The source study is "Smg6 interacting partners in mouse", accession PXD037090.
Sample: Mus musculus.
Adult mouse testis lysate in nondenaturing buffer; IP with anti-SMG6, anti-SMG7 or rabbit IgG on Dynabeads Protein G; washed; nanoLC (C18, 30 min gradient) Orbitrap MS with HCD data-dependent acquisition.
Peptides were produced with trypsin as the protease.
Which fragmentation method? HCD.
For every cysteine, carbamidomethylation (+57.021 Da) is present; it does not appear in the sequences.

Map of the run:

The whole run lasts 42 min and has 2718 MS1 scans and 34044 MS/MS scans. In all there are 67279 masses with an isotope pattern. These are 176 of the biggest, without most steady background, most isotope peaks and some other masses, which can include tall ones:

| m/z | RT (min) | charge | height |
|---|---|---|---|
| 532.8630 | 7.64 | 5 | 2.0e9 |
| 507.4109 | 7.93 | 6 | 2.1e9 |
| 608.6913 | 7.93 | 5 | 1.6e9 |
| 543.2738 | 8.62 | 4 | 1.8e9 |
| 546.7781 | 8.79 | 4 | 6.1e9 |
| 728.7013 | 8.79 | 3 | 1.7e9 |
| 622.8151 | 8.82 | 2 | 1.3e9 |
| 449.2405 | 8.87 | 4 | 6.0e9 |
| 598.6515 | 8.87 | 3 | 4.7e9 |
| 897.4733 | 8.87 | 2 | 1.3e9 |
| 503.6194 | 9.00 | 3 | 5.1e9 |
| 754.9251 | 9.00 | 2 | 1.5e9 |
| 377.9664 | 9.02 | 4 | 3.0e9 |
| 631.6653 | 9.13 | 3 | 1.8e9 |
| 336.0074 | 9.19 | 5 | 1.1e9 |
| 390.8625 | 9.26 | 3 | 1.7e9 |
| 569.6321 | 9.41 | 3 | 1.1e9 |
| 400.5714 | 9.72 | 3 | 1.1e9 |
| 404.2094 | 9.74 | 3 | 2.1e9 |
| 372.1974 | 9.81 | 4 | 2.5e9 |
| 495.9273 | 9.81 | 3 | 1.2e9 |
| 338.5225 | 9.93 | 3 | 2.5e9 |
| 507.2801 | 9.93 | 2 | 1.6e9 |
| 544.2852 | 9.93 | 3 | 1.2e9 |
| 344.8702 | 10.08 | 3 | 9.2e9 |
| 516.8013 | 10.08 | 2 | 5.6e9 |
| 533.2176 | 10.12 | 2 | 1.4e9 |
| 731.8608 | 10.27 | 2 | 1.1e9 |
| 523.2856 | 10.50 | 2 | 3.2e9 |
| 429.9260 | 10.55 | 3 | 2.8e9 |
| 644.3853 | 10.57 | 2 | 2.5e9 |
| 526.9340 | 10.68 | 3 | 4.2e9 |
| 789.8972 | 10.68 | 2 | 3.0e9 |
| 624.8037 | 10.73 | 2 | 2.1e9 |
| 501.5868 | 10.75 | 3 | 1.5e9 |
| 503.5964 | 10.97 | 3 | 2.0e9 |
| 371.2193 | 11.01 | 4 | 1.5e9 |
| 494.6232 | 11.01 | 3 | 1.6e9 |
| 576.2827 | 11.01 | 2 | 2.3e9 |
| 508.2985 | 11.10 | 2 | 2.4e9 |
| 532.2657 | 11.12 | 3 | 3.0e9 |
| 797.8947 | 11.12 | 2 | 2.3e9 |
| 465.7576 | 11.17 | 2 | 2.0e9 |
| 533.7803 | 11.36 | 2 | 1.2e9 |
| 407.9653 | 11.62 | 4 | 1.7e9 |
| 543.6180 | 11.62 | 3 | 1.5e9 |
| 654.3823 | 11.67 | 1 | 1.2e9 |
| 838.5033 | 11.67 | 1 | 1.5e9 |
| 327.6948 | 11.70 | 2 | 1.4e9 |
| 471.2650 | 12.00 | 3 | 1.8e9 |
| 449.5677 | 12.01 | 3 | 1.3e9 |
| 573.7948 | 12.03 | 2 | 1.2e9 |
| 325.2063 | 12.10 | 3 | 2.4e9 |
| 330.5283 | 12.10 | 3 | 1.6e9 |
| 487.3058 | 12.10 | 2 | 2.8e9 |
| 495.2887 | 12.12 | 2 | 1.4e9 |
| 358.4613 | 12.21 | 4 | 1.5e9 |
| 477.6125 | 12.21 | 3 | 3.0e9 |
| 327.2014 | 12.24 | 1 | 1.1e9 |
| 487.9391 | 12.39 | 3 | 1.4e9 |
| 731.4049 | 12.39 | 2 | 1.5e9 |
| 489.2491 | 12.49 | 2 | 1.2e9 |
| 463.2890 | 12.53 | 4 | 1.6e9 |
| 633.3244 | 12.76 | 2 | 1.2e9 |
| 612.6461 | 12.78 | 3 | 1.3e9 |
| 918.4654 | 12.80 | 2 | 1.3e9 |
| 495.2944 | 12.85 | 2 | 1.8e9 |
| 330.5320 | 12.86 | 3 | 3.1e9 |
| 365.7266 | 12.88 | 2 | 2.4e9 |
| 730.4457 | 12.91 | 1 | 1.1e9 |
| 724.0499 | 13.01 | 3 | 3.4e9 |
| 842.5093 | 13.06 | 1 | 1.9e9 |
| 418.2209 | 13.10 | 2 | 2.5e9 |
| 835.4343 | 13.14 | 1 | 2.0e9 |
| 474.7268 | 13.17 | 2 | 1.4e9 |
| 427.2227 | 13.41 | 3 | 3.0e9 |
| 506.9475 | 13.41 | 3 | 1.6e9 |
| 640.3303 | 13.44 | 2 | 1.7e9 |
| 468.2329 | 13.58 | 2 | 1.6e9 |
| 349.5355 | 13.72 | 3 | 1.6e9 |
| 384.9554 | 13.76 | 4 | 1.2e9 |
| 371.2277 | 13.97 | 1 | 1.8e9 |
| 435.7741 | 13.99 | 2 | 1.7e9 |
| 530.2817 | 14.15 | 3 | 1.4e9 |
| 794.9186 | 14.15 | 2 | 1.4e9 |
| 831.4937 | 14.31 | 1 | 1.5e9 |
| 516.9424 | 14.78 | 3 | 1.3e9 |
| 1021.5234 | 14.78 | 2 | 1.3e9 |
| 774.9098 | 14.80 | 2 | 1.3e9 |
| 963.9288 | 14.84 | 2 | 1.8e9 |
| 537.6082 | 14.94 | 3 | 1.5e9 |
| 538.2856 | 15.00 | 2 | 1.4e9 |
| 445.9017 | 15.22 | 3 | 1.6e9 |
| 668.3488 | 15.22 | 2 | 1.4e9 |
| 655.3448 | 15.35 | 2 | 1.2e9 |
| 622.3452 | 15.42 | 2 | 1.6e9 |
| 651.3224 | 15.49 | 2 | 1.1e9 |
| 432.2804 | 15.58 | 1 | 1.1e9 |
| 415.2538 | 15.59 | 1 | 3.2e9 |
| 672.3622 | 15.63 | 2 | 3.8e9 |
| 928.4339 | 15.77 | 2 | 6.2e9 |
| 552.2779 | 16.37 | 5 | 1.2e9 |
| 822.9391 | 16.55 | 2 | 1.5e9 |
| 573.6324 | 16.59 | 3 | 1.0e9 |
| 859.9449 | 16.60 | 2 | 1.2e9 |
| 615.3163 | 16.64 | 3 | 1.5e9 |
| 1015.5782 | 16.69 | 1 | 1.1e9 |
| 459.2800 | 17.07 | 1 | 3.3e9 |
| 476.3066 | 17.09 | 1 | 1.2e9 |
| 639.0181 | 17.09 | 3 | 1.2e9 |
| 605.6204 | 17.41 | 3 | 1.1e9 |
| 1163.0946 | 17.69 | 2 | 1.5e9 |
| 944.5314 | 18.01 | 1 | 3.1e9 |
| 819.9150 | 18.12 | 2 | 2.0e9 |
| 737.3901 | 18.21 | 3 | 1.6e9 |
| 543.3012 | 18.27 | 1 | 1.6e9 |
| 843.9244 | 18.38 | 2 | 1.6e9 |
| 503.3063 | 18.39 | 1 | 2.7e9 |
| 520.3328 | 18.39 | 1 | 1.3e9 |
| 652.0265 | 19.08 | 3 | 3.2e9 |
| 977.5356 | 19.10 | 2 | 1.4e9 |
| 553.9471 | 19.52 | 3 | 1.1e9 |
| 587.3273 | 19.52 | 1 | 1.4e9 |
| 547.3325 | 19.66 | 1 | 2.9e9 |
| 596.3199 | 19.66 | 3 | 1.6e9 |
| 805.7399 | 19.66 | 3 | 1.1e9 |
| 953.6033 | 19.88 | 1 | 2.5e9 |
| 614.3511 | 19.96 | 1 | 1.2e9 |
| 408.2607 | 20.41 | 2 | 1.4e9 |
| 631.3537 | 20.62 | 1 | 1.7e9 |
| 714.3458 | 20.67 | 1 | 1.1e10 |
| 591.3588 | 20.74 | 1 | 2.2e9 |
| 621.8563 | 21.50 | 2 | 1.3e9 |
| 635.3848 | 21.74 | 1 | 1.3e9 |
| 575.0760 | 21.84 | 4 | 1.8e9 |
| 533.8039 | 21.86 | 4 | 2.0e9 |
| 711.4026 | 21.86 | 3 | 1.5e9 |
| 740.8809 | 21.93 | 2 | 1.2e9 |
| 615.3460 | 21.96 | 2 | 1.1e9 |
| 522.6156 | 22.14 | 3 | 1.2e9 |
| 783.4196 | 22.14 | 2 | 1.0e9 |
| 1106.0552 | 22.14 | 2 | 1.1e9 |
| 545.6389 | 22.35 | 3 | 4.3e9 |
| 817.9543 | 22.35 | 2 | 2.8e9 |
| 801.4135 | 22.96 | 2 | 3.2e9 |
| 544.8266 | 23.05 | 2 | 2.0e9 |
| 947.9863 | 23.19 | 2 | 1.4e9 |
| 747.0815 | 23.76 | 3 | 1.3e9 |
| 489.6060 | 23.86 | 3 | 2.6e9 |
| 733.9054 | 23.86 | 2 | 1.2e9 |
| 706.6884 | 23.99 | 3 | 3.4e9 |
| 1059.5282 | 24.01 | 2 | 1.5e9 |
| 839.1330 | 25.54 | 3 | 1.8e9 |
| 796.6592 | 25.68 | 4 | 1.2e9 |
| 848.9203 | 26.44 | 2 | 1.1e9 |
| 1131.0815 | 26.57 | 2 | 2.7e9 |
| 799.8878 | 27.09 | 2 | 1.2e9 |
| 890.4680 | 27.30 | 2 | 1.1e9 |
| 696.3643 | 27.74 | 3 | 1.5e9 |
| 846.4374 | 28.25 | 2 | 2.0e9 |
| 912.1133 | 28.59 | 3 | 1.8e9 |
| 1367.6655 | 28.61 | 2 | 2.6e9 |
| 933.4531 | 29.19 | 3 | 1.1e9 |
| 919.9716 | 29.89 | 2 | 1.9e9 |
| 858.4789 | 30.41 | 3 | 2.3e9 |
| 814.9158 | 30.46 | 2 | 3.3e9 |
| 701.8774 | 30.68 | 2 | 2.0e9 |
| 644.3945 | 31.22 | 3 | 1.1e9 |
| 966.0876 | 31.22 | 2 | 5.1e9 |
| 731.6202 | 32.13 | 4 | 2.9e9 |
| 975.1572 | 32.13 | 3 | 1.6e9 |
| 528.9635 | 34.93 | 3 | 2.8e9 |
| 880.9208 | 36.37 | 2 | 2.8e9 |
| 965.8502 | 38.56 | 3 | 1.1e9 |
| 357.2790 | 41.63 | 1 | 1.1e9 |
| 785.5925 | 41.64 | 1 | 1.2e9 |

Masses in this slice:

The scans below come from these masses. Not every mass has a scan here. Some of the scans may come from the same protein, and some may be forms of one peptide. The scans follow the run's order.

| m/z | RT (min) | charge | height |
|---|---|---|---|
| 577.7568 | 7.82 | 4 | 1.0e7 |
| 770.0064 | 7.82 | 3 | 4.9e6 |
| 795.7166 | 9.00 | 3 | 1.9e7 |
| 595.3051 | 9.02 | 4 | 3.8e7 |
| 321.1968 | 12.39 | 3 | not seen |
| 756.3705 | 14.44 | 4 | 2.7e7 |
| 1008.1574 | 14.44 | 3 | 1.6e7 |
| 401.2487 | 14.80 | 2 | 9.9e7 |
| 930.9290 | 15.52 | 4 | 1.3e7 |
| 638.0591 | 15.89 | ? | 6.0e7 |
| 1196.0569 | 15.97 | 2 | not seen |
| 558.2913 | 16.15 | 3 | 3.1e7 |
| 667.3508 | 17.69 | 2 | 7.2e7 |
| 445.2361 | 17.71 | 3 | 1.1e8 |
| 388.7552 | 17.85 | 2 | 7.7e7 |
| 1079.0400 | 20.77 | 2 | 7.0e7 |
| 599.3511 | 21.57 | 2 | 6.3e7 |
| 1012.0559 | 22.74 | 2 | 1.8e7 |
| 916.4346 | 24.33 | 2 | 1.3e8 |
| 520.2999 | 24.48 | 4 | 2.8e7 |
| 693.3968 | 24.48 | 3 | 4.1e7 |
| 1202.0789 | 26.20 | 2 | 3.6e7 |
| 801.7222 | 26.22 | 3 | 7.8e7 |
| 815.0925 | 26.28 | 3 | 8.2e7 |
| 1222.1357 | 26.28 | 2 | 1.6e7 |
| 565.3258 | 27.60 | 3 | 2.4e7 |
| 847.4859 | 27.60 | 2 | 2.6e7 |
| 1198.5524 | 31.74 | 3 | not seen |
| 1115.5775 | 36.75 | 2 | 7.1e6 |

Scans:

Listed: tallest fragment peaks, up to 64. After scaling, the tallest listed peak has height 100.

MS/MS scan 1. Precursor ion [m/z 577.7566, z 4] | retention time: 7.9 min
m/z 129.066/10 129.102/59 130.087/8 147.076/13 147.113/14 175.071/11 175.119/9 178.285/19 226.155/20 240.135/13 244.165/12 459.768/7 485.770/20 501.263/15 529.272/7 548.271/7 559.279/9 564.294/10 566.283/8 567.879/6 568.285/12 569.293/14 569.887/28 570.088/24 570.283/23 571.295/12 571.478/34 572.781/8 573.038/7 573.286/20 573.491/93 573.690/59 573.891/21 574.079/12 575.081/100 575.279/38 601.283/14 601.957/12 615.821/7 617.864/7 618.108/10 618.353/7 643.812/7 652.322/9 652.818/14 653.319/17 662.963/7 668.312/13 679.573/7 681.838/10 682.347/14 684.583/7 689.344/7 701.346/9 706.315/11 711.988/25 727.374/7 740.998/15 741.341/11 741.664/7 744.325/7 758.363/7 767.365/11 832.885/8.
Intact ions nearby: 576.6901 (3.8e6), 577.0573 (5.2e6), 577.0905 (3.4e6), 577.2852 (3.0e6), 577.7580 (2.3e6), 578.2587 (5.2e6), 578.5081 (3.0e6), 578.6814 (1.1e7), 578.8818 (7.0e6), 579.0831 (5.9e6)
Fragment ions: 129.10 y1-H2O; 130.09 y1-NH3; 147.08 a2; 147.11 y1; 175.07 b2; 226.16 y2-H2O; 244.17 y2; 501.26 y9++; 573.49 precursor-NH3++++; 601.28 y16+++; 643.81 y12-H2O++; 652.82 y12++; 653.32 y12++ 13C; 668.31 y18+++; 711.99 y19+++; 741.00 y20+++; 758.36 y14-H2O++; 767.37 y14++; 832.89 y15++
What it could be:
  SSMNSHMTQSTDNRQQSGSPK	99%
Source protein: CDKN2A-interacting protein (Cdkn2aip, Q8BI72)

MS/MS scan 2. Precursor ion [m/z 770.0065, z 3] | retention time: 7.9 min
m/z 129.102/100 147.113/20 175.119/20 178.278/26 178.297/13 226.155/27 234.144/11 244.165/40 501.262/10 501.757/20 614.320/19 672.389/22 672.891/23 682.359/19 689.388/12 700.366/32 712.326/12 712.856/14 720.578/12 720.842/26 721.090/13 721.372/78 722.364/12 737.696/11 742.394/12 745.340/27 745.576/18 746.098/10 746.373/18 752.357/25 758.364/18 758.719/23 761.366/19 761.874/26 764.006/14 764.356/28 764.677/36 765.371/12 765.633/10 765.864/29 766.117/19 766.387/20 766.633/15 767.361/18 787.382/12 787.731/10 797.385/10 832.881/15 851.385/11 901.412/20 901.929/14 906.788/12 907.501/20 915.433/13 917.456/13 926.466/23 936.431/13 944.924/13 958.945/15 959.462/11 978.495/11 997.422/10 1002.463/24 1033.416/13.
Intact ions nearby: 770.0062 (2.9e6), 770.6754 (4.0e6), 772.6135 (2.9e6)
Same neutral mass as scan 1, in a different charge state and at about the same time. The peaks in common include that scan's y1, y2, y9++, y14++ and y15++.
Fragment ions: 129.10 y1-H2O; 147.11 y1; 226.16 y2-H2O; 244.17 y2; 501.26 y9++; 758.36 y14-H2O++; 764.01 precursor-H2O+++; 767.36 y14++; 832.88 y15++; 901.41 y16++; 936.43 y17-NH3++; 944.92 y17++
What it could be:
  SSMNSHMTQSTDNRQQSGSPK	90%
Source protein: CDKN2A-interacting protein (Cdkn2aip, Q8BI72)

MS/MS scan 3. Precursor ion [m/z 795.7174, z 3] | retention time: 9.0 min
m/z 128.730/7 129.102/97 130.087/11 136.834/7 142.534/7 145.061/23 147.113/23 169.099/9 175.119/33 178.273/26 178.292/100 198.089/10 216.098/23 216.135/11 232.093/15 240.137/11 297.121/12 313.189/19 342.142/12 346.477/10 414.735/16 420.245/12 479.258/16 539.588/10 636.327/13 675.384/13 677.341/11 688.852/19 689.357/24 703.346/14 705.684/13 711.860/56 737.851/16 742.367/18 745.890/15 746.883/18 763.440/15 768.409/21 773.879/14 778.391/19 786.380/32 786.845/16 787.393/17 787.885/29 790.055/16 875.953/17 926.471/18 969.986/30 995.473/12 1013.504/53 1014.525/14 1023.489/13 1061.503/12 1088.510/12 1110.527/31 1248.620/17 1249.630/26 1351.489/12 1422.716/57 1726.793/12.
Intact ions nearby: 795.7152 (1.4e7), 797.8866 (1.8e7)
Fragment ions: 129.10 y1-H2O; 130.09 y1-NH3; 145.06 b2; 147.11 y1; 232.09 b3; 313.19 PSK internal; 342.14 b4-H2O; 420.25 y4; 636.33 y6; 689.36 y7-H2O; 703.35 y14-NH3++; 711.86 y14++; 768.41 y15++; 790.06 precursor-NH3+++; 875.95 y17++; 926.47 y18++; 969.99 y19++; 1013.50 y20++; 1023.49 y10; 1110.53 y11; 1422.72 y14
What it could be:
  SGSQSSTSQLPSKSTSQASESSVK	99%
Source protein: CDKN2A-interacting protein (Cdkn2aip, Q8BI72)

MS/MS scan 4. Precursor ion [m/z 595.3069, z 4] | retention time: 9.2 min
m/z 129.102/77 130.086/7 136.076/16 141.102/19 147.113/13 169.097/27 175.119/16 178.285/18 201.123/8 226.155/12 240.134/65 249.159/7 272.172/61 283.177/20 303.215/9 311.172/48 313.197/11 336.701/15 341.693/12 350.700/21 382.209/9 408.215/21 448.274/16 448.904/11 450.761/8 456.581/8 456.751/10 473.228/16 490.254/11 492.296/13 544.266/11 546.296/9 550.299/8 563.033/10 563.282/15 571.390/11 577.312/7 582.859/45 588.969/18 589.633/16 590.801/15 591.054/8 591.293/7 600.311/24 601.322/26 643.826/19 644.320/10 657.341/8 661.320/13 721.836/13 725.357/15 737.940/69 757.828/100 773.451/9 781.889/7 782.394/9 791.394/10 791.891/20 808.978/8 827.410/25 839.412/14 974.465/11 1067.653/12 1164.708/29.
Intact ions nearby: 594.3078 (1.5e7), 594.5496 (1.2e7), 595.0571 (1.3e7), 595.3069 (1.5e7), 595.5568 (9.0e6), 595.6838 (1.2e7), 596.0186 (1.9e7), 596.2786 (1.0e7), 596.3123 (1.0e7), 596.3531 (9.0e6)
Fragment ions: none made
What it could be: no confident match

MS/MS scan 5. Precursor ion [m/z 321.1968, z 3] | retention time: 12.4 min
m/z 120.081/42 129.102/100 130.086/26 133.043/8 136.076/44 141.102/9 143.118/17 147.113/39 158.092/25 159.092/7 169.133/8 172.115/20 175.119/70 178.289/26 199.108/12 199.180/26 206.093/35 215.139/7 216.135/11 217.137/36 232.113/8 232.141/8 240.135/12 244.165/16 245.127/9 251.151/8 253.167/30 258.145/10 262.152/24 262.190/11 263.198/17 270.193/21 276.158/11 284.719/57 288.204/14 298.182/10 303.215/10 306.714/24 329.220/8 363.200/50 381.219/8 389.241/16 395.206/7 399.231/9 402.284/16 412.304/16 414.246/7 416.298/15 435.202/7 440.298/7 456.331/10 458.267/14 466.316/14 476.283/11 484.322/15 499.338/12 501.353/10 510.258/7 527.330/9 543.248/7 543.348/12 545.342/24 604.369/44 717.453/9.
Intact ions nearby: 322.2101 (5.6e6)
Fragment ions: 129.10 y1-H2O; 130.09 y1-NH3; 147.11 y1; 217.14 a2; 258.15 y2-H2O; 276.16 y2; 389.24 y3; 399.23 b7-H2O++; 604.37 y5; 717.45 y6
What it could be:
  MLISKLEK	99%
Source protein: RNA-binding protein 27 (Rbm27, Q5SFM8) (or a close relative)

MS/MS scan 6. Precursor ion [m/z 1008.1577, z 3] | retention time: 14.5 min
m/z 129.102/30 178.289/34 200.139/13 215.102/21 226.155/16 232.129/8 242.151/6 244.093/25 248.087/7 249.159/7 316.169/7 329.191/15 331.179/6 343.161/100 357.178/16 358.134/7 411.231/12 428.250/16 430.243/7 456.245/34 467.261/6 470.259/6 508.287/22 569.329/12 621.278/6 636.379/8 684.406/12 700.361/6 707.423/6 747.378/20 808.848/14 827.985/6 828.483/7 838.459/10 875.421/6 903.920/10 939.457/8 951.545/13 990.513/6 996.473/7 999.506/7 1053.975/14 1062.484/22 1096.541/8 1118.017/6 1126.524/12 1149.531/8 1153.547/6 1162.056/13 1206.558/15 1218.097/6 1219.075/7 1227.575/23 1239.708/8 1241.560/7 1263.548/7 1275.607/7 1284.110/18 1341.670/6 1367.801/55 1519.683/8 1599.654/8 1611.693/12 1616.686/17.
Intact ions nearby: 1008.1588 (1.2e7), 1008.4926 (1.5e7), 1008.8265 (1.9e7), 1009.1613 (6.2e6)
Fragment ions: 200.14 AK internal; 215.10 b2; 226.16 KP internal; 242.15 QI internal; 244.09 DQ internal; 248.09 y2; 316.17 IMA internal; 331.18 MAK internal; 343.16 b3; 357.18 DQI internal; 358.13 y3-H2O; 428.25 a4; 456.25 b4; 467.26 PPSGK internal; 470.26 DQII internal; 508.29 PAGGPK internal; 569.33 b5; 700.36 b6; 808.85 y14++; 1053.98 y20-NH3++; 1062.48 y20++; 1118.02 y21-NH3++; 1126.52 y21++; 1153.55 y22-NH3++; 1162.06 y22++; 1227.58 y23++; 1275.61 y24-NH3++; 1284.11 y24++; 1599.65 y14-NH3; 1616.69 y14
What it could be:
  VDQIIMAKPAGGPKPPSGKKDWDDDQND	90%
Source protein: T-complex protein 1 subunit theta (Cct8, P42932)

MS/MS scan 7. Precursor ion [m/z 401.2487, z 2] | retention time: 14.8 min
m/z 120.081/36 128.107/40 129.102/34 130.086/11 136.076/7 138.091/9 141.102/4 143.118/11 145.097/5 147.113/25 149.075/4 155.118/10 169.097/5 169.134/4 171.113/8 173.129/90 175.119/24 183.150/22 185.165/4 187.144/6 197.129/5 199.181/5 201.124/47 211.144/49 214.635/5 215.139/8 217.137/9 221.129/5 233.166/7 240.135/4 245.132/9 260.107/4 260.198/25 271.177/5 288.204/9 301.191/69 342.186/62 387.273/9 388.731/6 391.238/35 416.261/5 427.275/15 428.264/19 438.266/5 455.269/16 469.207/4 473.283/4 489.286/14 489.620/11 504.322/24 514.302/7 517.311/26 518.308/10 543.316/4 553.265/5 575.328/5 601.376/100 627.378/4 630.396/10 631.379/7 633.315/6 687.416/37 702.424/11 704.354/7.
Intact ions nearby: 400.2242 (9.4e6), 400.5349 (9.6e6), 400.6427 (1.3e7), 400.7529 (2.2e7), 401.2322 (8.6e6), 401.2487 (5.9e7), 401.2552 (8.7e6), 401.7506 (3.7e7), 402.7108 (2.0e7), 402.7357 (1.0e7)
Fragment ions: 129.10 y1-H2O; 130.09 y1-NH3; 147.11 y1; 173.13 a2; 201.12 b2; 260.20 y2; 301.19 y5++; 342.19 PLM internal; 391.24 y3; 455.27 PLMI internal; 504.32 y4; 601.38 y5; 702.42 y6
What it could be:
  VTPLMIK	99%
Source protein: Selenide, water dikinase 2 (Sephs2, P97364) (or a close relative)

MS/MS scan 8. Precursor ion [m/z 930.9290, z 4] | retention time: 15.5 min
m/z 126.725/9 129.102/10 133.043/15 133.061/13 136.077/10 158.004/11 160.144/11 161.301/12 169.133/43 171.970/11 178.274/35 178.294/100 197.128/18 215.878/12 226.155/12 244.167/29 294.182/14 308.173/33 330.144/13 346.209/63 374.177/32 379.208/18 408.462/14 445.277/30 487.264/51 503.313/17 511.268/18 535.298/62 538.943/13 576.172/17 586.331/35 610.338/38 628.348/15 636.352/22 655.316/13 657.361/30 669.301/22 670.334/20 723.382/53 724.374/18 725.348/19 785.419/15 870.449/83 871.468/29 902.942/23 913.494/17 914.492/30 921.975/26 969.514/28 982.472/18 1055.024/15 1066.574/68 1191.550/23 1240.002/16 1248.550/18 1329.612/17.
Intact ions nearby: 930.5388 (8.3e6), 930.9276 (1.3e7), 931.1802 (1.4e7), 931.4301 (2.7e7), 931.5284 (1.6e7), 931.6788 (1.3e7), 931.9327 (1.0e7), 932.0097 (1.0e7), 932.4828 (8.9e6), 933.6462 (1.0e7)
Fragment ions: 129.10 y1-H2O; 133.04 imm. C(cam); 226.16 y2-H2O; 244.17 y2; 308.17 b3; 330.14 NQS internal; 379.21 b4; 535.30 y5; 636.35 y6; 723.38 y7; 725.35 b14++; 870.45 y8; 902.94 b17++; 969.51 y9; 1066.57 y10
What it could be:
  LGHASTNQSDTSHLLNQTGGSSGEDCPVFSTPGHPK	90%
Source protein: RNA-binding protein 27 (Rbm27, Q5SFM8)

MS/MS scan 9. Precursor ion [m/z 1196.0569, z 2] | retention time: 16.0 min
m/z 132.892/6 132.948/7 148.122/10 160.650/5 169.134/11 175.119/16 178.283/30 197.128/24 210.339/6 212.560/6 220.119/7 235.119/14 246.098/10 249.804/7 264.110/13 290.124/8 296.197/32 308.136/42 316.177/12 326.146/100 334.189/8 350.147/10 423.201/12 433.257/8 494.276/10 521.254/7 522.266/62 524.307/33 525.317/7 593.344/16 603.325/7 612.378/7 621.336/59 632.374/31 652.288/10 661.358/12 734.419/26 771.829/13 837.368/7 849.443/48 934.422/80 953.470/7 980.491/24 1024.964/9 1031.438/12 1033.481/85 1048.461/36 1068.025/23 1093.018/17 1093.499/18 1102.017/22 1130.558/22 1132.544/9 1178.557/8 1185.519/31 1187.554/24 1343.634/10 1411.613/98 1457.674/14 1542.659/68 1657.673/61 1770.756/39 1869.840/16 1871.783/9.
Fragment ions: 169.13 PV-CO internal; 175.12 y1; 197.13 PV internal; 235.12 HP internal; 296.20 PVV internal; 308.14 b3-H2O; 326.15 b3; 334.19 HPV internal; 423.20 b4; 433.26 HPVV internal; 521.25 y5; 522.27 b5; 524.31 PVVID internal; 593.34 a6; 603.33 b6-H2O; 621.34 b6; 652.29 y6; 734.42 b7; 771.83 y14++; 837.37 y8; 849.44 b8; 934.42 y9; 980.49 b9; 1024.96 y19-NH3++; 1031.44 y10-NH3; 1033.48 y19++; 1048.46 y10; 1093.02 y20-H2O++; 1093.50 y20-NH3++; 1102.02 y20++; 1185.52 y11; 1187.55 precursor-NH3++; 1343.63 b12; 1411.61 y13; 1457.67 b13; 1542.66 y14; 1657.67 y15; 1770.76 y16; 1869.84 y17
What it could be:
  TSHPVVIDMPEHNPGQMGGTMR	99%
Source protein: CTP synthase 1 (Ctps1, P70698)

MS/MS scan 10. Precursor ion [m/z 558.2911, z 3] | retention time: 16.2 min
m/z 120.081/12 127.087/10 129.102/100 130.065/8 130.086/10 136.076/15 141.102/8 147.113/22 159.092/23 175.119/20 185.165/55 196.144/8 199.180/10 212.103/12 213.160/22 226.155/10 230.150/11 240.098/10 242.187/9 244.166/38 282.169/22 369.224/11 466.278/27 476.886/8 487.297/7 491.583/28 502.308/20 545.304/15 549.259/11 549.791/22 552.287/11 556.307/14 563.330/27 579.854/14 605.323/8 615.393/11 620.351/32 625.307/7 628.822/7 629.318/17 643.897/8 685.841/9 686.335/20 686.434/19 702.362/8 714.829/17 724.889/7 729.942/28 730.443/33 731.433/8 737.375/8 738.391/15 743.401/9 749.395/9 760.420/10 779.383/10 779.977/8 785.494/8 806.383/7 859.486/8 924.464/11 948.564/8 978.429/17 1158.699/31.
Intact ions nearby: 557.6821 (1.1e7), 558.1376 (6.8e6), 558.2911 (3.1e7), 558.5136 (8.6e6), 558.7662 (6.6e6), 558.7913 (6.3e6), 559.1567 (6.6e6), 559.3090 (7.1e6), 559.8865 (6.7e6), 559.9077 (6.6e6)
Fragment ions: 120.08 imm. F; 159.09 imm. W; 175.12 y1; 212.10 GGP internal; 282.17 y5++; 369.22 y3; 466.28 y4; 552.29 precursor-H2O+++; 563.33 y5; 620.35 y6; 738.39 b8; 749.40 y7; 924.46 b9
What it could be:
  KFGGPPPGWEGPPPPR	90%
Source protein: Probable RNA-binding protein 46 (Rbm46, P86049)

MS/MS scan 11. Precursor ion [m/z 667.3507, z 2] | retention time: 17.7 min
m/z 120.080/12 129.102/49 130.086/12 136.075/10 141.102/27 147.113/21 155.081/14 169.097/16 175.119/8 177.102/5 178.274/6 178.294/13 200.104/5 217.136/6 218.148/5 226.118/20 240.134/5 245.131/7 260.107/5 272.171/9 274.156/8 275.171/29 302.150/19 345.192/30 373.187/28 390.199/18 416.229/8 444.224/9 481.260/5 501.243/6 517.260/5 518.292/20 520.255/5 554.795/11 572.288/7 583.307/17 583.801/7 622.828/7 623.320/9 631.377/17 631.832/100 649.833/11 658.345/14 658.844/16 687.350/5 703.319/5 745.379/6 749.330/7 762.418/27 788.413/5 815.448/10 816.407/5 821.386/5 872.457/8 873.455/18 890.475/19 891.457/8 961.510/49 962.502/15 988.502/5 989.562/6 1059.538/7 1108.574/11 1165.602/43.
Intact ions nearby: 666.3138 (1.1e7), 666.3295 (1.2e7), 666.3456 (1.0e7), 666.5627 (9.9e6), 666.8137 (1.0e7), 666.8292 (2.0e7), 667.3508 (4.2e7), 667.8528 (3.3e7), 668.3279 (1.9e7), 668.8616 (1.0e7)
Fragment ions: 120.08 imm. F; 129.10 y1-H2O; 130.09 y1-NH3; 141.10 a2; 147.11 y1; 155.08 PG internal; 169.10 b2; 200.10 AQ internal; 217.14 ML-CO internal; 218.15 y2; 226.12 b3; 245.13 ML internal; 260.11 QM internal; 275.17 y3; 302.15 PGF internal; 345.19 a4; 373.19 b4; 390.20 y4; 416.23 a5; 444.22 b5; 481.26 y9++; 501.24 PGFAQ internal; 518.29 y5; 554.80 y10++; 572.29 b6; 583.31 y11++; 622.83 y12-H2O++; 623.32 y12-NH3++; 631.38 y6; 631.83 y12++; 658.35 precursor-H2O++; 658.84 precursor-H2O++ 13C; 703.32 b7; 762.42 y7; 788.41 a8; 816.41 b8; 872.46 y8-H2O; 873.46 y8-NH3; 890.48 y8; 961.51 y9; 1059.54 b10; 1108.57 y10; 1165.60 y11
What it could be:
  APGFAQMLKDGAK	99%
Source protein: T-complex protein 1 subunit theta (Cct8, P42932)

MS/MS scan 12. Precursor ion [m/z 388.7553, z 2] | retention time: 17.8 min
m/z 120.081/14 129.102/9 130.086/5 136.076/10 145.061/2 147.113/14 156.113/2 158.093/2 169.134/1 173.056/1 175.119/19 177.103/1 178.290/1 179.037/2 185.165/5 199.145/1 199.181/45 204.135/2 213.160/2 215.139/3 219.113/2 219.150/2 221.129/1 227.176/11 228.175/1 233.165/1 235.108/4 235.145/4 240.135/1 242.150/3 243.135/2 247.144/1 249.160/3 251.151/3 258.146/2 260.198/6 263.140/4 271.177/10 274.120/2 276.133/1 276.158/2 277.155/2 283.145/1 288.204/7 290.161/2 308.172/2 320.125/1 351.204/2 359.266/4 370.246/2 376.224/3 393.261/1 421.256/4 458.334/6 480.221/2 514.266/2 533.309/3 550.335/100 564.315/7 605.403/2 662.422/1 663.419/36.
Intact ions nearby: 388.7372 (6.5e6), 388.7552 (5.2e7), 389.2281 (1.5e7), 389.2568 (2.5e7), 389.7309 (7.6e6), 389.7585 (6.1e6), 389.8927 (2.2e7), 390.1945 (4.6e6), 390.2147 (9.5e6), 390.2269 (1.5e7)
Fragment ions: 120.08 imm. F; 129.10 y1-H2O; 130.09 y1-NH3; 147.11 y1; 260.20 y2; 370.25 b4
What it could be:
  KGIAFLK	25%
Source protein: Isoform 3 of DDB1- and CUL4-associated factor 1 (Dcaf1, Q80TR8-3), if the peptide is right

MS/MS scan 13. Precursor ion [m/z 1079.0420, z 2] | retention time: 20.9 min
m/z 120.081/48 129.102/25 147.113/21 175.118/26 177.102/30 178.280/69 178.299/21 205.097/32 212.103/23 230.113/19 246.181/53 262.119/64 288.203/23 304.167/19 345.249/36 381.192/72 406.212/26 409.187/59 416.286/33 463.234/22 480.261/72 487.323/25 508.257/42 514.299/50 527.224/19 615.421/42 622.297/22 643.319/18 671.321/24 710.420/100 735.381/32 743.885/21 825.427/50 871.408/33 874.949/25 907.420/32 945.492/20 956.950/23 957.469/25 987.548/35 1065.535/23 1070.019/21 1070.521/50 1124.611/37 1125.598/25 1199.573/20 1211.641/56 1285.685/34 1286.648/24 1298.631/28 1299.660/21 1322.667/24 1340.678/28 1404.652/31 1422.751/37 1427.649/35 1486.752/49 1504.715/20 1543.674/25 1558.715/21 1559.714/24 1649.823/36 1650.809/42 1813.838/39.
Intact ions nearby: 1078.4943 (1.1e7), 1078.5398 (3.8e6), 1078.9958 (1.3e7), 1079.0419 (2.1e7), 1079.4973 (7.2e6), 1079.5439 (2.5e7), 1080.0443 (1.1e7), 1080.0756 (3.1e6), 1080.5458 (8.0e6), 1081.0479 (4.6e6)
Fragment ions: 120.08 imm. F; 129.10 y1-H2O; 147.11 y1; 177.10 a2; 205.10 b2; 246.18 y2; 262.12 b3; 304.17 GFV internal; 345.25 y3; 381.19 a4; 409.19 b4; 416.29 y4; 480.26 a5; 487.32 y5; 508.26 b5; 615.42 y6; 671.32 b6; 735.38 y14-NH3++; 743.89 y14++; 825.43 y15++; 871.41 b16++; 874.95 y16++; 987.55 y10; 1070.52 precursor-NH3++; 1124.61 y11; 1211.64 y12; 1322.67 y13-NH3; 1427.65 b13; 1486.75 y14; 1649.82 y15
What it could be:
  GFGFVYFQSHDAADKAAVVK	99%
Source protein: Heterogeneous nuclear ribonucleoprotein A0 (Hnrnpa0, Q9CX86)

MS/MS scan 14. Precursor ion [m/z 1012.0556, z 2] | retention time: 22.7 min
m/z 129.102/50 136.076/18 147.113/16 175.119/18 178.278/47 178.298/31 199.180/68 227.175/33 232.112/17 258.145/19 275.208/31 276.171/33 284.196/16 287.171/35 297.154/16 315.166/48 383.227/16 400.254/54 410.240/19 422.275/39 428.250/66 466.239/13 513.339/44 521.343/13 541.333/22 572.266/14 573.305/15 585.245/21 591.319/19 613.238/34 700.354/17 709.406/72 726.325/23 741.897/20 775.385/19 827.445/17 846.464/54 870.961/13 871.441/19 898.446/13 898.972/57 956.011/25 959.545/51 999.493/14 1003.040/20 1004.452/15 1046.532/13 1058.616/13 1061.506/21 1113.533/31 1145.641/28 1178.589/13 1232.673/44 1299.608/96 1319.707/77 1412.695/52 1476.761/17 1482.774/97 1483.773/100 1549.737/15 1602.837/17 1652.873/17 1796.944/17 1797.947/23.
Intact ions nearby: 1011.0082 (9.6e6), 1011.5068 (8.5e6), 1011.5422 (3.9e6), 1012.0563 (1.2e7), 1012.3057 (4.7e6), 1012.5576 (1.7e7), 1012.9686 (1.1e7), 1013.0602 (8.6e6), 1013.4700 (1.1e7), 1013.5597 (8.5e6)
Fragment ions: 129.10 y1-H2O; 136.08 imm. Y; 147.11 y1; 199.18 a2; 227.18 b2; 258.15 LGS internal; 275.21 y2; 276.17 FK internal; 284.20 b3; 315.17 LGSG internal; 400.25 a5; 410.24 b5-H2O; 422.28 y3; 428.25 b5; 513.34 a6; 521.34 y4; 541.33 b6; 709.41 y6; 741.90 y13++; 846.46 y7; 898.97 y17++; 959.55 y8; 1003.04 precursor-H2O++; 1058.62 y9; 1145.64 y10; 1232.67 y11; 1319.71 y12; 1482.77 y13; 1483.77 y13 13C; 1652.87 y15; 1796.94 y17; 1797.95 y17 13C
What it could be:
  ILGSGIYSSSVLHGMVFKK	99%
Source protein: T-complex protein 1 subunit theta (Cct8, P42932)

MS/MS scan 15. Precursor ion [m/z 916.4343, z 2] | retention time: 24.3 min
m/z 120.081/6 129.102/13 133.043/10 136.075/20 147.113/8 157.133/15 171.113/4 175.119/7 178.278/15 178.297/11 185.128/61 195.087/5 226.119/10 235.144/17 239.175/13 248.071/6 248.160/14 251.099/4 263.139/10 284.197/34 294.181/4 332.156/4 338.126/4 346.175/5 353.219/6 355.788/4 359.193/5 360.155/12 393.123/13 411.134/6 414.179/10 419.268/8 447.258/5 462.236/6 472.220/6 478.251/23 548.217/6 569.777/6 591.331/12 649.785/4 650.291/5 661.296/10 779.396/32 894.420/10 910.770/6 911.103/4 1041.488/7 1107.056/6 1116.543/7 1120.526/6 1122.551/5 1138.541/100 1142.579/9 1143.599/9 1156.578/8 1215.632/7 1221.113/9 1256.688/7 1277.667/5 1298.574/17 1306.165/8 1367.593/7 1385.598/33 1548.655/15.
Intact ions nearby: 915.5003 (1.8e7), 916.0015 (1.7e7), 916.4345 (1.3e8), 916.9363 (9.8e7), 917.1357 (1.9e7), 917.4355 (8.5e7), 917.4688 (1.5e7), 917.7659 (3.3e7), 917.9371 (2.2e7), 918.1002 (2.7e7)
Fragment ions: 120.08 imm. F; 129.10 y1-H2O; 133.04 imm. C(cam); 136.08 imm. Y; 147.11 y1; 157.13 a2; 171.11 AV internal; 185.13 b2; 235.14 VY-CO internal; 248.07 SC internal; 248.16 y2; 251.10 YS internal; 263.14 VY internal; 284.20 b3; 359.19 y3-H2O; 360.16 PFD internal; 393.12 YSC-H2O internal; 411.13 YSC internal; 447.26 b4; 478.25 y4; 548.22 PFDGM internal; 569.78 y10++; 591.33 y5; 649.79 y11++; 650.29 y11++ 13C; 661.30 PFDGMI internal; 779.40 y7; 894.42 y8; 1041.49 y9; 1120.53 y10-H2O; 1138.54 y10; 1298.57 y11; 1367.59 y12-H2O; 1385.60 y12; 1548.66 y13
What it could be:
  IAVYSCPFDGMITETK	99%
Source protein: T-complex protein 1 subunit theta (Cct8, P42932)

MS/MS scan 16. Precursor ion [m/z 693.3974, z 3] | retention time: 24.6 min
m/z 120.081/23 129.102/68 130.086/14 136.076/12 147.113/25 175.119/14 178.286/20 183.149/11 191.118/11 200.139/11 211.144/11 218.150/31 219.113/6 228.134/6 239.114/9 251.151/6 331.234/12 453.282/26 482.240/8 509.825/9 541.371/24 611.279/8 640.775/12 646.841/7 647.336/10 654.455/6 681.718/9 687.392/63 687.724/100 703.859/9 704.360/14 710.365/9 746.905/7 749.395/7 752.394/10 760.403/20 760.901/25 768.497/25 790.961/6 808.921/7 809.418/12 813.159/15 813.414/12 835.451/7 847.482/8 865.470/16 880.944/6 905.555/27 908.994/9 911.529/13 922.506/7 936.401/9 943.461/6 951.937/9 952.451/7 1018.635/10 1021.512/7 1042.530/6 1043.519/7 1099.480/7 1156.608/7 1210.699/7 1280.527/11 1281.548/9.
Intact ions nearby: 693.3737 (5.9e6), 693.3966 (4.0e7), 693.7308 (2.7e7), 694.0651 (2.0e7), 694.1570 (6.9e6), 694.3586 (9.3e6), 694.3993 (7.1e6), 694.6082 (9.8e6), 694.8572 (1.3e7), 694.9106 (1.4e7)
Fragment ions: 120.08 imm. F; 129.10 y1-H2O; 130.09 y1-NH3; 147.11 y1; 183.15 LP-CO internal; 200.14 y2-H2O; 211.14 LP internal; 218.15 y2; 228.13 NL internal; 239.11 b2-H2O; 251.15 IH internal; 331.23 y3; 453.28 y8++; 482.24 b4-NH3; 509.83 y9++; 541.37 y5; 611.28 b5-NH3; 646.84 b11-H2O++; 647.34 b11-NH3++; 654.46 y6; 687.39 precursor-H2O+++; 687.72 precursor-NH3+++; 703.86 b12-H2O++; 704.36 b12-NH3++; 760.40 b13-H2O++; 760.90 b13-NH3++; 768.50 y7; 809.42 b14-NH3++; 847.48 y15++; 865.47 b15-H2O++; 905.56 y8; 911.53 y16++; 922.51 b16-NH3++; 943.46 b8-H2O; 1018.64 y9; 1042.53 b9-H2O; 1043.52 b9-NH3; 1156.61 b10-NH3
What it could be:
  QQKNEVSFVIHNLPIIAK	99%
Source protein: Selenide, water dikinase 2 (Sephs2, P97364)

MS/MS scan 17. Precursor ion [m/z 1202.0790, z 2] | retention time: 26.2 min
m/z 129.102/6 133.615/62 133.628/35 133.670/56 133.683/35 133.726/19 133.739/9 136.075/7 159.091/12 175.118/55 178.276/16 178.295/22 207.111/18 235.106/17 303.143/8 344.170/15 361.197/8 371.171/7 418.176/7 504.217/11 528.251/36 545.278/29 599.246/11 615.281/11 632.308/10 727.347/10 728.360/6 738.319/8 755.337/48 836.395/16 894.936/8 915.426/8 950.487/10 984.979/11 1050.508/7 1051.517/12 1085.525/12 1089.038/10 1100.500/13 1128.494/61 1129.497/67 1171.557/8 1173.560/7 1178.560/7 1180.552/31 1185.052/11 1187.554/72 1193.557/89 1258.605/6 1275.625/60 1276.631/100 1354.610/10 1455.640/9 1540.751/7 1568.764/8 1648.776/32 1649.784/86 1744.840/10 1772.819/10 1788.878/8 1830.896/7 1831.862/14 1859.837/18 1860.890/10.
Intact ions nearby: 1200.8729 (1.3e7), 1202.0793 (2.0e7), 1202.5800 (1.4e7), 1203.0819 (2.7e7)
Fragment ions: 136.08 imm. Y; 159.09 imm. W; 175.12 y1; 207.11 a2; 235.11 b2; 344.17 y2-NH3; 361.20 y2; 418.18 b4-H2O; 528.25 y4-NH3; 545.28 y4; 599.25 b5; 615.28 y5-NH3; 632.31 y5; 727.35 a6; 738.32 b6-NH3; 755.34 b6; 836.40 y7; 1050.51 y9; 1100.50 a9; 1128.49 b9; 1129.50 b9 13C; 1178.56 y10; 1193.56 precursor-NH3++; 1258.61 y11-NH3; 1275.63 y11; 1648.78 y14
What it could be:
  SFSNYRPFEPQTLGFSPSWR	90%
Source protein: Selenide, water dikinase 2 (Sephs2, P97364)

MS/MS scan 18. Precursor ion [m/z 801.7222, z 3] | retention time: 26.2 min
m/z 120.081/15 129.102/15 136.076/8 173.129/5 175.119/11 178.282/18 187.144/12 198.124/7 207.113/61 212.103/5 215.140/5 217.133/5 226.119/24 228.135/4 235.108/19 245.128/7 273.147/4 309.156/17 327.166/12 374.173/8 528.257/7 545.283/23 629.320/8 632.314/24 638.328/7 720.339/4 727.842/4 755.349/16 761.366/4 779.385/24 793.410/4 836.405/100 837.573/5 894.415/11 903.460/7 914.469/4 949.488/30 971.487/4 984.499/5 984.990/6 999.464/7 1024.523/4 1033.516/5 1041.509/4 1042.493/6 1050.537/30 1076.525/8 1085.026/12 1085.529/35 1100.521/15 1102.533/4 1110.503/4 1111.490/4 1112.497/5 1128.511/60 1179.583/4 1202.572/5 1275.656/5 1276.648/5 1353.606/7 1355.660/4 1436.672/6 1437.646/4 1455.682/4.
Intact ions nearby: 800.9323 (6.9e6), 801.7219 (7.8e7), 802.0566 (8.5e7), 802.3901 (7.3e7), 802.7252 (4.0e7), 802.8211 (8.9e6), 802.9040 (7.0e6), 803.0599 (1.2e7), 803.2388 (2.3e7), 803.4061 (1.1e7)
Same neutral mass as scan 17, in a different charge state and at about the same time. Recurring here: that scan's b2, b6, b9, y1, y4, y5 and y7.
Fragment ions: 120.08 imm. F; 136.08 imm. Y; 175.12 y1; 187.14 TL-CO internal; 198.12 PQ-CO internal; 207.11 a2; 215.14 TL internal; 217.13 PF-CO internal; 226.12 PQ internal; 235.11 b2; 245.13 PF internal; 273.15 y4++; 309.16 PQT-H2O internal; 327.17 PQT internal; 374.17 PFE internal; 528.26 y4-NH3; 545.28 y4; 629.32 y11-H2O++; 632.31 y5; 638.33 y11++; 727.84 b12++; 755.35 b6; 761.37 y6-H2O; 779.39 y6; 836.41 y7; 949.49 y8; 984.50 y16++; 999.46 b8; 1033.52 y9-NH3; 1041.51 y17++; 1050.54 y9; 1076.53 y18-NH3++; 1085.03 y18++; 1100.52 a9; 1110.50 b9-H2O; 1111.49 b9-NH3; 1112.50 b9-NH3 13C; 1128.51 b9; 1275.66 y11; 1353.61 b11; 1436.67 b12-H2O; 1437.65 b12-NH3
What it could be:
  SFSNYRPFEPQTLGFSPSWR	99%
Source protein: Selenide, water dikinase 2 (Sephs2, P97364)

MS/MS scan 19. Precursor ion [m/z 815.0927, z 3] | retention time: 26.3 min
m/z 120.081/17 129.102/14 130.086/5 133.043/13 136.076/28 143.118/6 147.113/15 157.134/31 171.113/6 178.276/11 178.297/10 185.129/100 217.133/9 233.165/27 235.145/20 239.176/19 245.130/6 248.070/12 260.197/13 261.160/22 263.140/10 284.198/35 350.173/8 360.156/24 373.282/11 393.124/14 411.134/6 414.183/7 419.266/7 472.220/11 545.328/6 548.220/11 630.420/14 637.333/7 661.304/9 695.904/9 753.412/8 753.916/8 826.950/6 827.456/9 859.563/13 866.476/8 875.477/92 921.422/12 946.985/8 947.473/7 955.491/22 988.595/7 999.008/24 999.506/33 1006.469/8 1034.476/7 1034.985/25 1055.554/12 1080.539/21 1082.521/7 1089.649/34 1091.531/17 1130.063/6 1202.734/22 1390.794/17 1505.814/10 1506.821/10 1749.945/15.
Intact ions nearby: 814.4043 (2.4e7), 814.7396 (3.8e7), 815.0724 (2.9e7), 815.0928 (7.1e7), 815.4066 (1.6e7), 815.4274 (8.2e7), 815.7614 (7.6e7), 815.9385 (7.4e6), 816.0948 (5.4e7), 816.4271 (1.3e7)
Compared with scan 15, this peptide measures about 611.40 Da heavier. The peaks in common include scan 15's b2, b3 and y1. Moved by the same mass: that scan's y2 to 859.56 (y8 here), y4 to 1089.65 (y10 here), y5 to 1202.73 (y11 here), y7 to 1390.79 (y13 here), y8 to 1505.81 (y14 here).
Fragment ions: 120.08 imm. F; 129.10 y1-H2O; 130.09 y1-NH3; 133.04 imm. C(cam); 136.08 imm. Y; 143.12 AV-CO internal; 147.11 y1; 157.13 a2; 171.11 AV internal; 185.13 b2; 217.13 PF-CO internal; 235.15 VY-CO internal; 245.13 PF internal; 248.07 SC internal; 260.20 y2; 263.14 VY internal; 284.20 b3; 350.17 VYS internal; 360.16 PFD internal; 373.28 y3; 393.12 YSC-H2O internal; 411.13 YSC internal; 545.33 y10++; 548.22 PFDGM internal; 630.42 y6; 661.30 PFDGMI internal; 695.90 y13++; 753.41 y14++; 753.92 y14++ 13C; 826.95 y15++; 827.46 y15++ 13C; 859.56 y8; 866.48 y16-H2O++; 875.48 y16++; 946.99 y17-NH3++; 955.49 y17++; 988.60 y9; 999.01 y18++; 999.51 y18++ 13C; 1080.54 y19++; 1089.65 y10; 1130.06 y20++; 1202.73 y11; 1390.79 y13; 1505.81 y14; 1506.82 y14 13C; 1749.95 y16
What it could be:
  IAVYSCPFDGMITETKGTVLIK	99%
Source protein: T-complex protein 1 subunit theta (Cct8, P42932)

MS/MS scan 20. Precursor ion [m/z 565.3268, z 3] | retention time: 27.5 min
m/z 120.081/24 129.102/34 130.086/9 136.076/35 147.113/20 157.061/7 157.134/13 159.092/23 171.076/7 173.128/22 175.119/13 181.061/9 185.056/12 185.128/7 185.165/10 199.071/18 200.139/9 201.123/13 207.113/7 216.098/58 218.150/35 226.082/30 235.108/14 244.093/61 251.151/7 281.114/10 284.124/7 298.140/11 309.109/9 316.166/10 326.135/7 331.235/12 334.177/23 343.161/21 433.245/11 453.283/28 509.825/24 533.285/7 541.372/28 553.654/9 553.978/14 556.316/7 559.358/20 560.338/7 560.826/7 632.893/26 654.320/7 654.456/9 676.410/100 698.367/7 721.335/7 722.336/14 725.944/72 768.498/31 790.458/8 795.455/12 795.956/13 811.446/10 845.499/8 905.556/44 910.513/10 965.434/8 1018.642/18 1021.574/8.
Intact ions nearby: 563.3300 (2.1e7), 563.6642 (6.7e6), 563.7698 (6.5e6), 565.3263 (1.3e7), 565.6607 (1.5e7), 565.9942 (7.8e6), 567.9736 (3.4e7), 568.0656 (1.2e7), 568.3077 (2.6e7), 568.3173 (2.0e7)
Relative to scan 16, this peptide measures about 384.21 Da lighter. The peaks in common include that scan's y3, y5, y6, y7, y8, y8++, y9 and y9++.
Fragment ions: 120.08 imm. F; 129.10 y1-H2O; 130.09 y1-NH3; 147.11 y1; 157.13 IA-CO internal; 185.13 IA internal; 200.14 y2-H2O; 201.12 y2-NH3; 207.11 SF-CO internal; 216.10 a2; 218.15 y2; 226.08 b2-H2O; 235.11 SF internal; 244.09 b2; 251.15 IH internal; 316.17 VSF-H2O internal; 326.14 b3-NH3; 331.24 y3; 334.18 VSF internal; 343.16 b3; 433.25 VSFV internal; 453.28 y8++; 509.83 y9++; 541.37 y5; 559.36 y10++; 632.89 y11++; 654.46 y6; 676.41 y12++; 725.94 y13++; 768.50 y7; 790.46 y14++; 905.56 y8; 1018.64 y9
What it could be:
  NEVSFVIHNLPIIAK	99%
Source protein: Selenide, water dikinase 2 (Sephs2, P97364)

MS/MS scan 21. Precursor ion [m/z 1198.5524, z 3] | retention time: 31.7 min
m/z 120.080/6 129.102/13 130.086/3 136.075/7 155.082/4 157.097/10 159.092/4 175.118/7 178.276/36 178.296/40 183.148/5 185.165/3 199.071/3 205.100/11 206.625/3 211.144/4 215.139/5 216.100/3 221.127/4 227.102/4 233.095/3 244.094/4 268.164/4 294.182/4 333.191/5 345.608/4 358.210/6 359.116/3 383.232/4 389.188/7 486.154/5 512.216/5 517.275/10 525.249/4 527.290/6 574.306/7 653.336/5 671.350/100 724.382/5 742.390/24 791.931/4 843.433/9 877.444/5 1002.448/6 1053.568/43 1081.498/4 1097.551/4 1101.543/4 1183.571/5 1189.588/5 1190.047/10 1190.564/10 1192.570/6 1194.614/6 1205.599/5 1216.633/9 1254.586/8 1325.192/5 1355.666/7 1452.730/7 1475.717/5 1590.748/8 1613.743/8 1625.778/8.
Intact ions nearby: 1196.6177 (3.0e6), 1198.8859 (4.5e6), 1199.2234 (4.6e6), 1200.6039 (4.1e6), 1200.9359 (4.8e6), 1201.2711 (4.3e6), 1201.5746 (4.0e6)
Fragment ions: 120.08 imm. F; 129.10 y1-H2O; 130.09 y1-NH3; 136.08 imm. Y; 155.08 PG internal; 159.09 imm. W; 183.15 PL-CO internal; 205.10 a2; 211.14 PL internal; 215.14 LT internal; 216.10 NE-CO internal; 233.10 b2; 244.09 NE internal; 333.19 y2; 359.12 NED internal; 517.28 y4; 527.29 y10++; 574.31 y5; 653.34 y6-H2O; 671.35 y6; 724.38 y7-H2O; 742.39 y7; 843.43 y8; 1002.45 b17++; 1053.57 y10; 1216.63 y11; 1355.67 b12; 1475.72 y14; 1590.75 y15; 1613.74 b14
What it could be:
  TMSNSEIIQHLTEEFNEDSGDYPLTAPGPSWK	90%
Source protein: Cohesin subunit SA-3 (Stag3, O70576)

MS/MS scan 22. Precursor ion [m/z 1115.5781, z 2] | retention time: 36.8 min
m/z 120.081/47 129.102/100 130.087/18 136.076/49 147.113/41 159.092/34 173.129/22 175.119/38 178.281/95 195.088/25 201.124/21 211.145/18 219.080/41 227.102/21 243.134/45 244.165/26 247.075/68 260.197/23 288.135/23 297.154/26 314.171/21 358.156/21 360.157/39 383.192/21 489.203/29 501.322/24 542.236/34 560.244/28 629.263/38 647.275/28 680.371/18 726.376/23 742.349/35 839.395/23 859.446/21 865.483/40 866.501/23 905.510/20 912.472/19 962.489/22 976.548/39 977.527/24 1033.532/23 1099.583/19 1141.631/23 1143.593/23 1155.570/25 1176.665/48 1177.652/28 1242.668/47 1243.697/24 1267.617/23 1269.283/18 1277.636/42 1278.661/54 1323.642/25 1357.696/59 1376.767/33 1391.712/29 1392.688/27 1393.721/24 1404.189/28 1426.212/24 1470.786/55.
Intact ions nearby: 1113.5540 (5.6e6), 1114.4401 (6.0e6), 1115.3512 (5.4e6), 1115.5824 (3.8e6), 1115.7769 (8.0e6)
Fragment ions: 129.10 y1-H2O; 130.09 y1-NH3; 136.08 imm. Y; 147.11 y1; 159.09 imm. W; 219.08 a2; 247.08 b2; 260.20 y2; 314.17 LEA internal; 360.16 b3; 489.20 b4; 542.24 b5-H2O; 560.24 b5; 629.26 b6-H2O; 647.28 b6; 680.37 y5; 742.35 b7-H2O; 865.48 y7; 1033.53 b18-H2O++; 1141.63 y9; 1242.67 y10; 1357.70 y11; 1470.79 y12
What it could be:
  DMLEASILDTYLGKYWAIK	99%
Source protein: T-complex protein 1 subunit theta (Cct8, P42932)

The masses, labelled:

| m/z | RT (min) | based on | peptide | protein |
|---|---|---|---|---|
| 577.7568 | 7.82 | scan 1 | SSMNSHMTQSTDNRQQSGSPK | Cdkn2aip |
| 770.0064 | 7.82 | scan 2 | SSMNSHMTQSTDNRQQSGSPK | Cdkn2aip |
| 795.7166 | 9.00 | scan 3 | SGSQSSTSQLPSKSTSQASESSVK | Cdkn2aip |
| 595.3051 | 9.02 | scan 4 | no label | - |
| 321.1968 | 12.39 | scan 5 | MLISKLEK | Rbm27 (or a close relative) |
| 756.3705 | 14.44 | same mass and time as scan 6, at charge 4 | VDQIIMAKPAGGPKPPSGKKDWDDDQND | Cct8 |
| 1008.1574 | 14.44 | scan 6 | VDQIIMAKPAGGPKPPSGKKDWDDDQND | Cct8 |
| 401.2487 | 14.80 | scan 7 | VTPLMIK | Sephs2 (or a close relative) |
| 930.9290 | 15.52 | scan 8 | LGHASTNQSDTSHLLNQTGGSSGEDCPVFSTPGHPK | Rbm27 |
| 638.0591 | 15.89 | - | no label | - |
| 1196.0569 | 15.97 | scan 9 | TSHPVVIDMPEHNPGQMGGTMR | Ctps1 |
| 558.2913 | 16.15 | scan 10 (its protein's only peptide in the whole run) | KFGGPPPGWEGPPPPR | Rbm46 (rests on one peptide) |
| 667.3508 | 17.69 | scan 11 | APGFAQMLKDGAK | Cct8 |
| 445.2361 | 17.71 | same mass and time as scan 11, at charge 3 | APGFAQMLKDGAK | Cct8 |
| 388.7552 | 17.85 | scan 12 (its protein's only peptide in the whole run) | KGIAFLK (only a guess) | Dcaf1, if the peptide is right (rests on one peptide) |
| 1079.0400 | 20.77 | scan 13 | GFGFVYFQSHDAADKAAVVK | Hnrnpa0 |
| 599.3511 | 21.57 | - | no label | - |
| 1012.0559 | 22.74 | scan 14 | ILGSGIYSSSVLHGMVFKK | Cct8 |
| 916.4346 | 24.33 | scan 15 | IAVYSCPFDGMITETK | Cct8 |
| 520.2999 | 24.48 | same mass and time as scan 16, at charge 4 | QQKNEVSFVIHNLPIIAK | Sephs2 |
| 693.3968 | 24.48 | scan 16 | QQKNEVSFVIHNLPIIAK | Sephs2 |
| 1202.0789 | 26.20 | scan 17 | SFSNYRPFEPQTLGFSPSWR | Sephs2 |
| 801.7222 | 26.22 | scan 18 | SFSNYRPFEPQTLGFSPSWR | Sephs2 |
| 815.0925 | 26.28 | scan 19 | IAVYSCPFDGMITETKGTVLIK | Cct8 |
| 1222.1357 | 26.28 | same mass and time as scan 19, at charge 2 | IAVYSCPFDGMITETKGTVLIK | Cct8 |
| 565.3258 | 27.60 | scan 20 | NEVSFVIHNLPIIAK | Sephs2 |
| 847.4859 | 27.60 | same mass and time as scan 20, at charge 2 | NEVSFVIHNLPIIAK | Sephs2 |
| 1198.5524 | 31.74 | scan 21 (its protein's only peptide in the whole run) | TMSNSEIIQHLTEEFNEDSGDYPLTAPGPSWK | Stag3 (rests on one peptide) |
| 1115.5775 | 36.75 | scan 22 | DMLEASILDTYLGKYWAIK | Cct8 |

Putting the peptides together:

- Scans 1, 2 and 3: 2 peptides of CDKN2A-interacting protein (Cdkn2aip, Q8BI72). These scans cover residues 244-264 and 382-405 of its 563 residues.
- Scans 5 and 8: 2 peptides of RNA-binding protein 27 (Rbm27, Q5SFM8). These scans cover residues 752-787 and 844-851 of its 1060 residues. 1 of the peptides could also come from a close relative.
- Scans 6, 11, 14, 15, 19 and 22: 6 peptides of T-complex protein 1 subunit theta (Cct8, P42932). These scans cover residues 8-20, 207-225, 239-260, 491-509 and 521-548 of its 548 residues.
- Scans 7, 16, 17, 18 and 20: 4 peptides of Selenide, water dikinase 2 (Sephs2, P97364). These scans cover residues 34-53, 194-200 and 335-352 of its 452 residues. 1 of the peptides could also come from a close relative.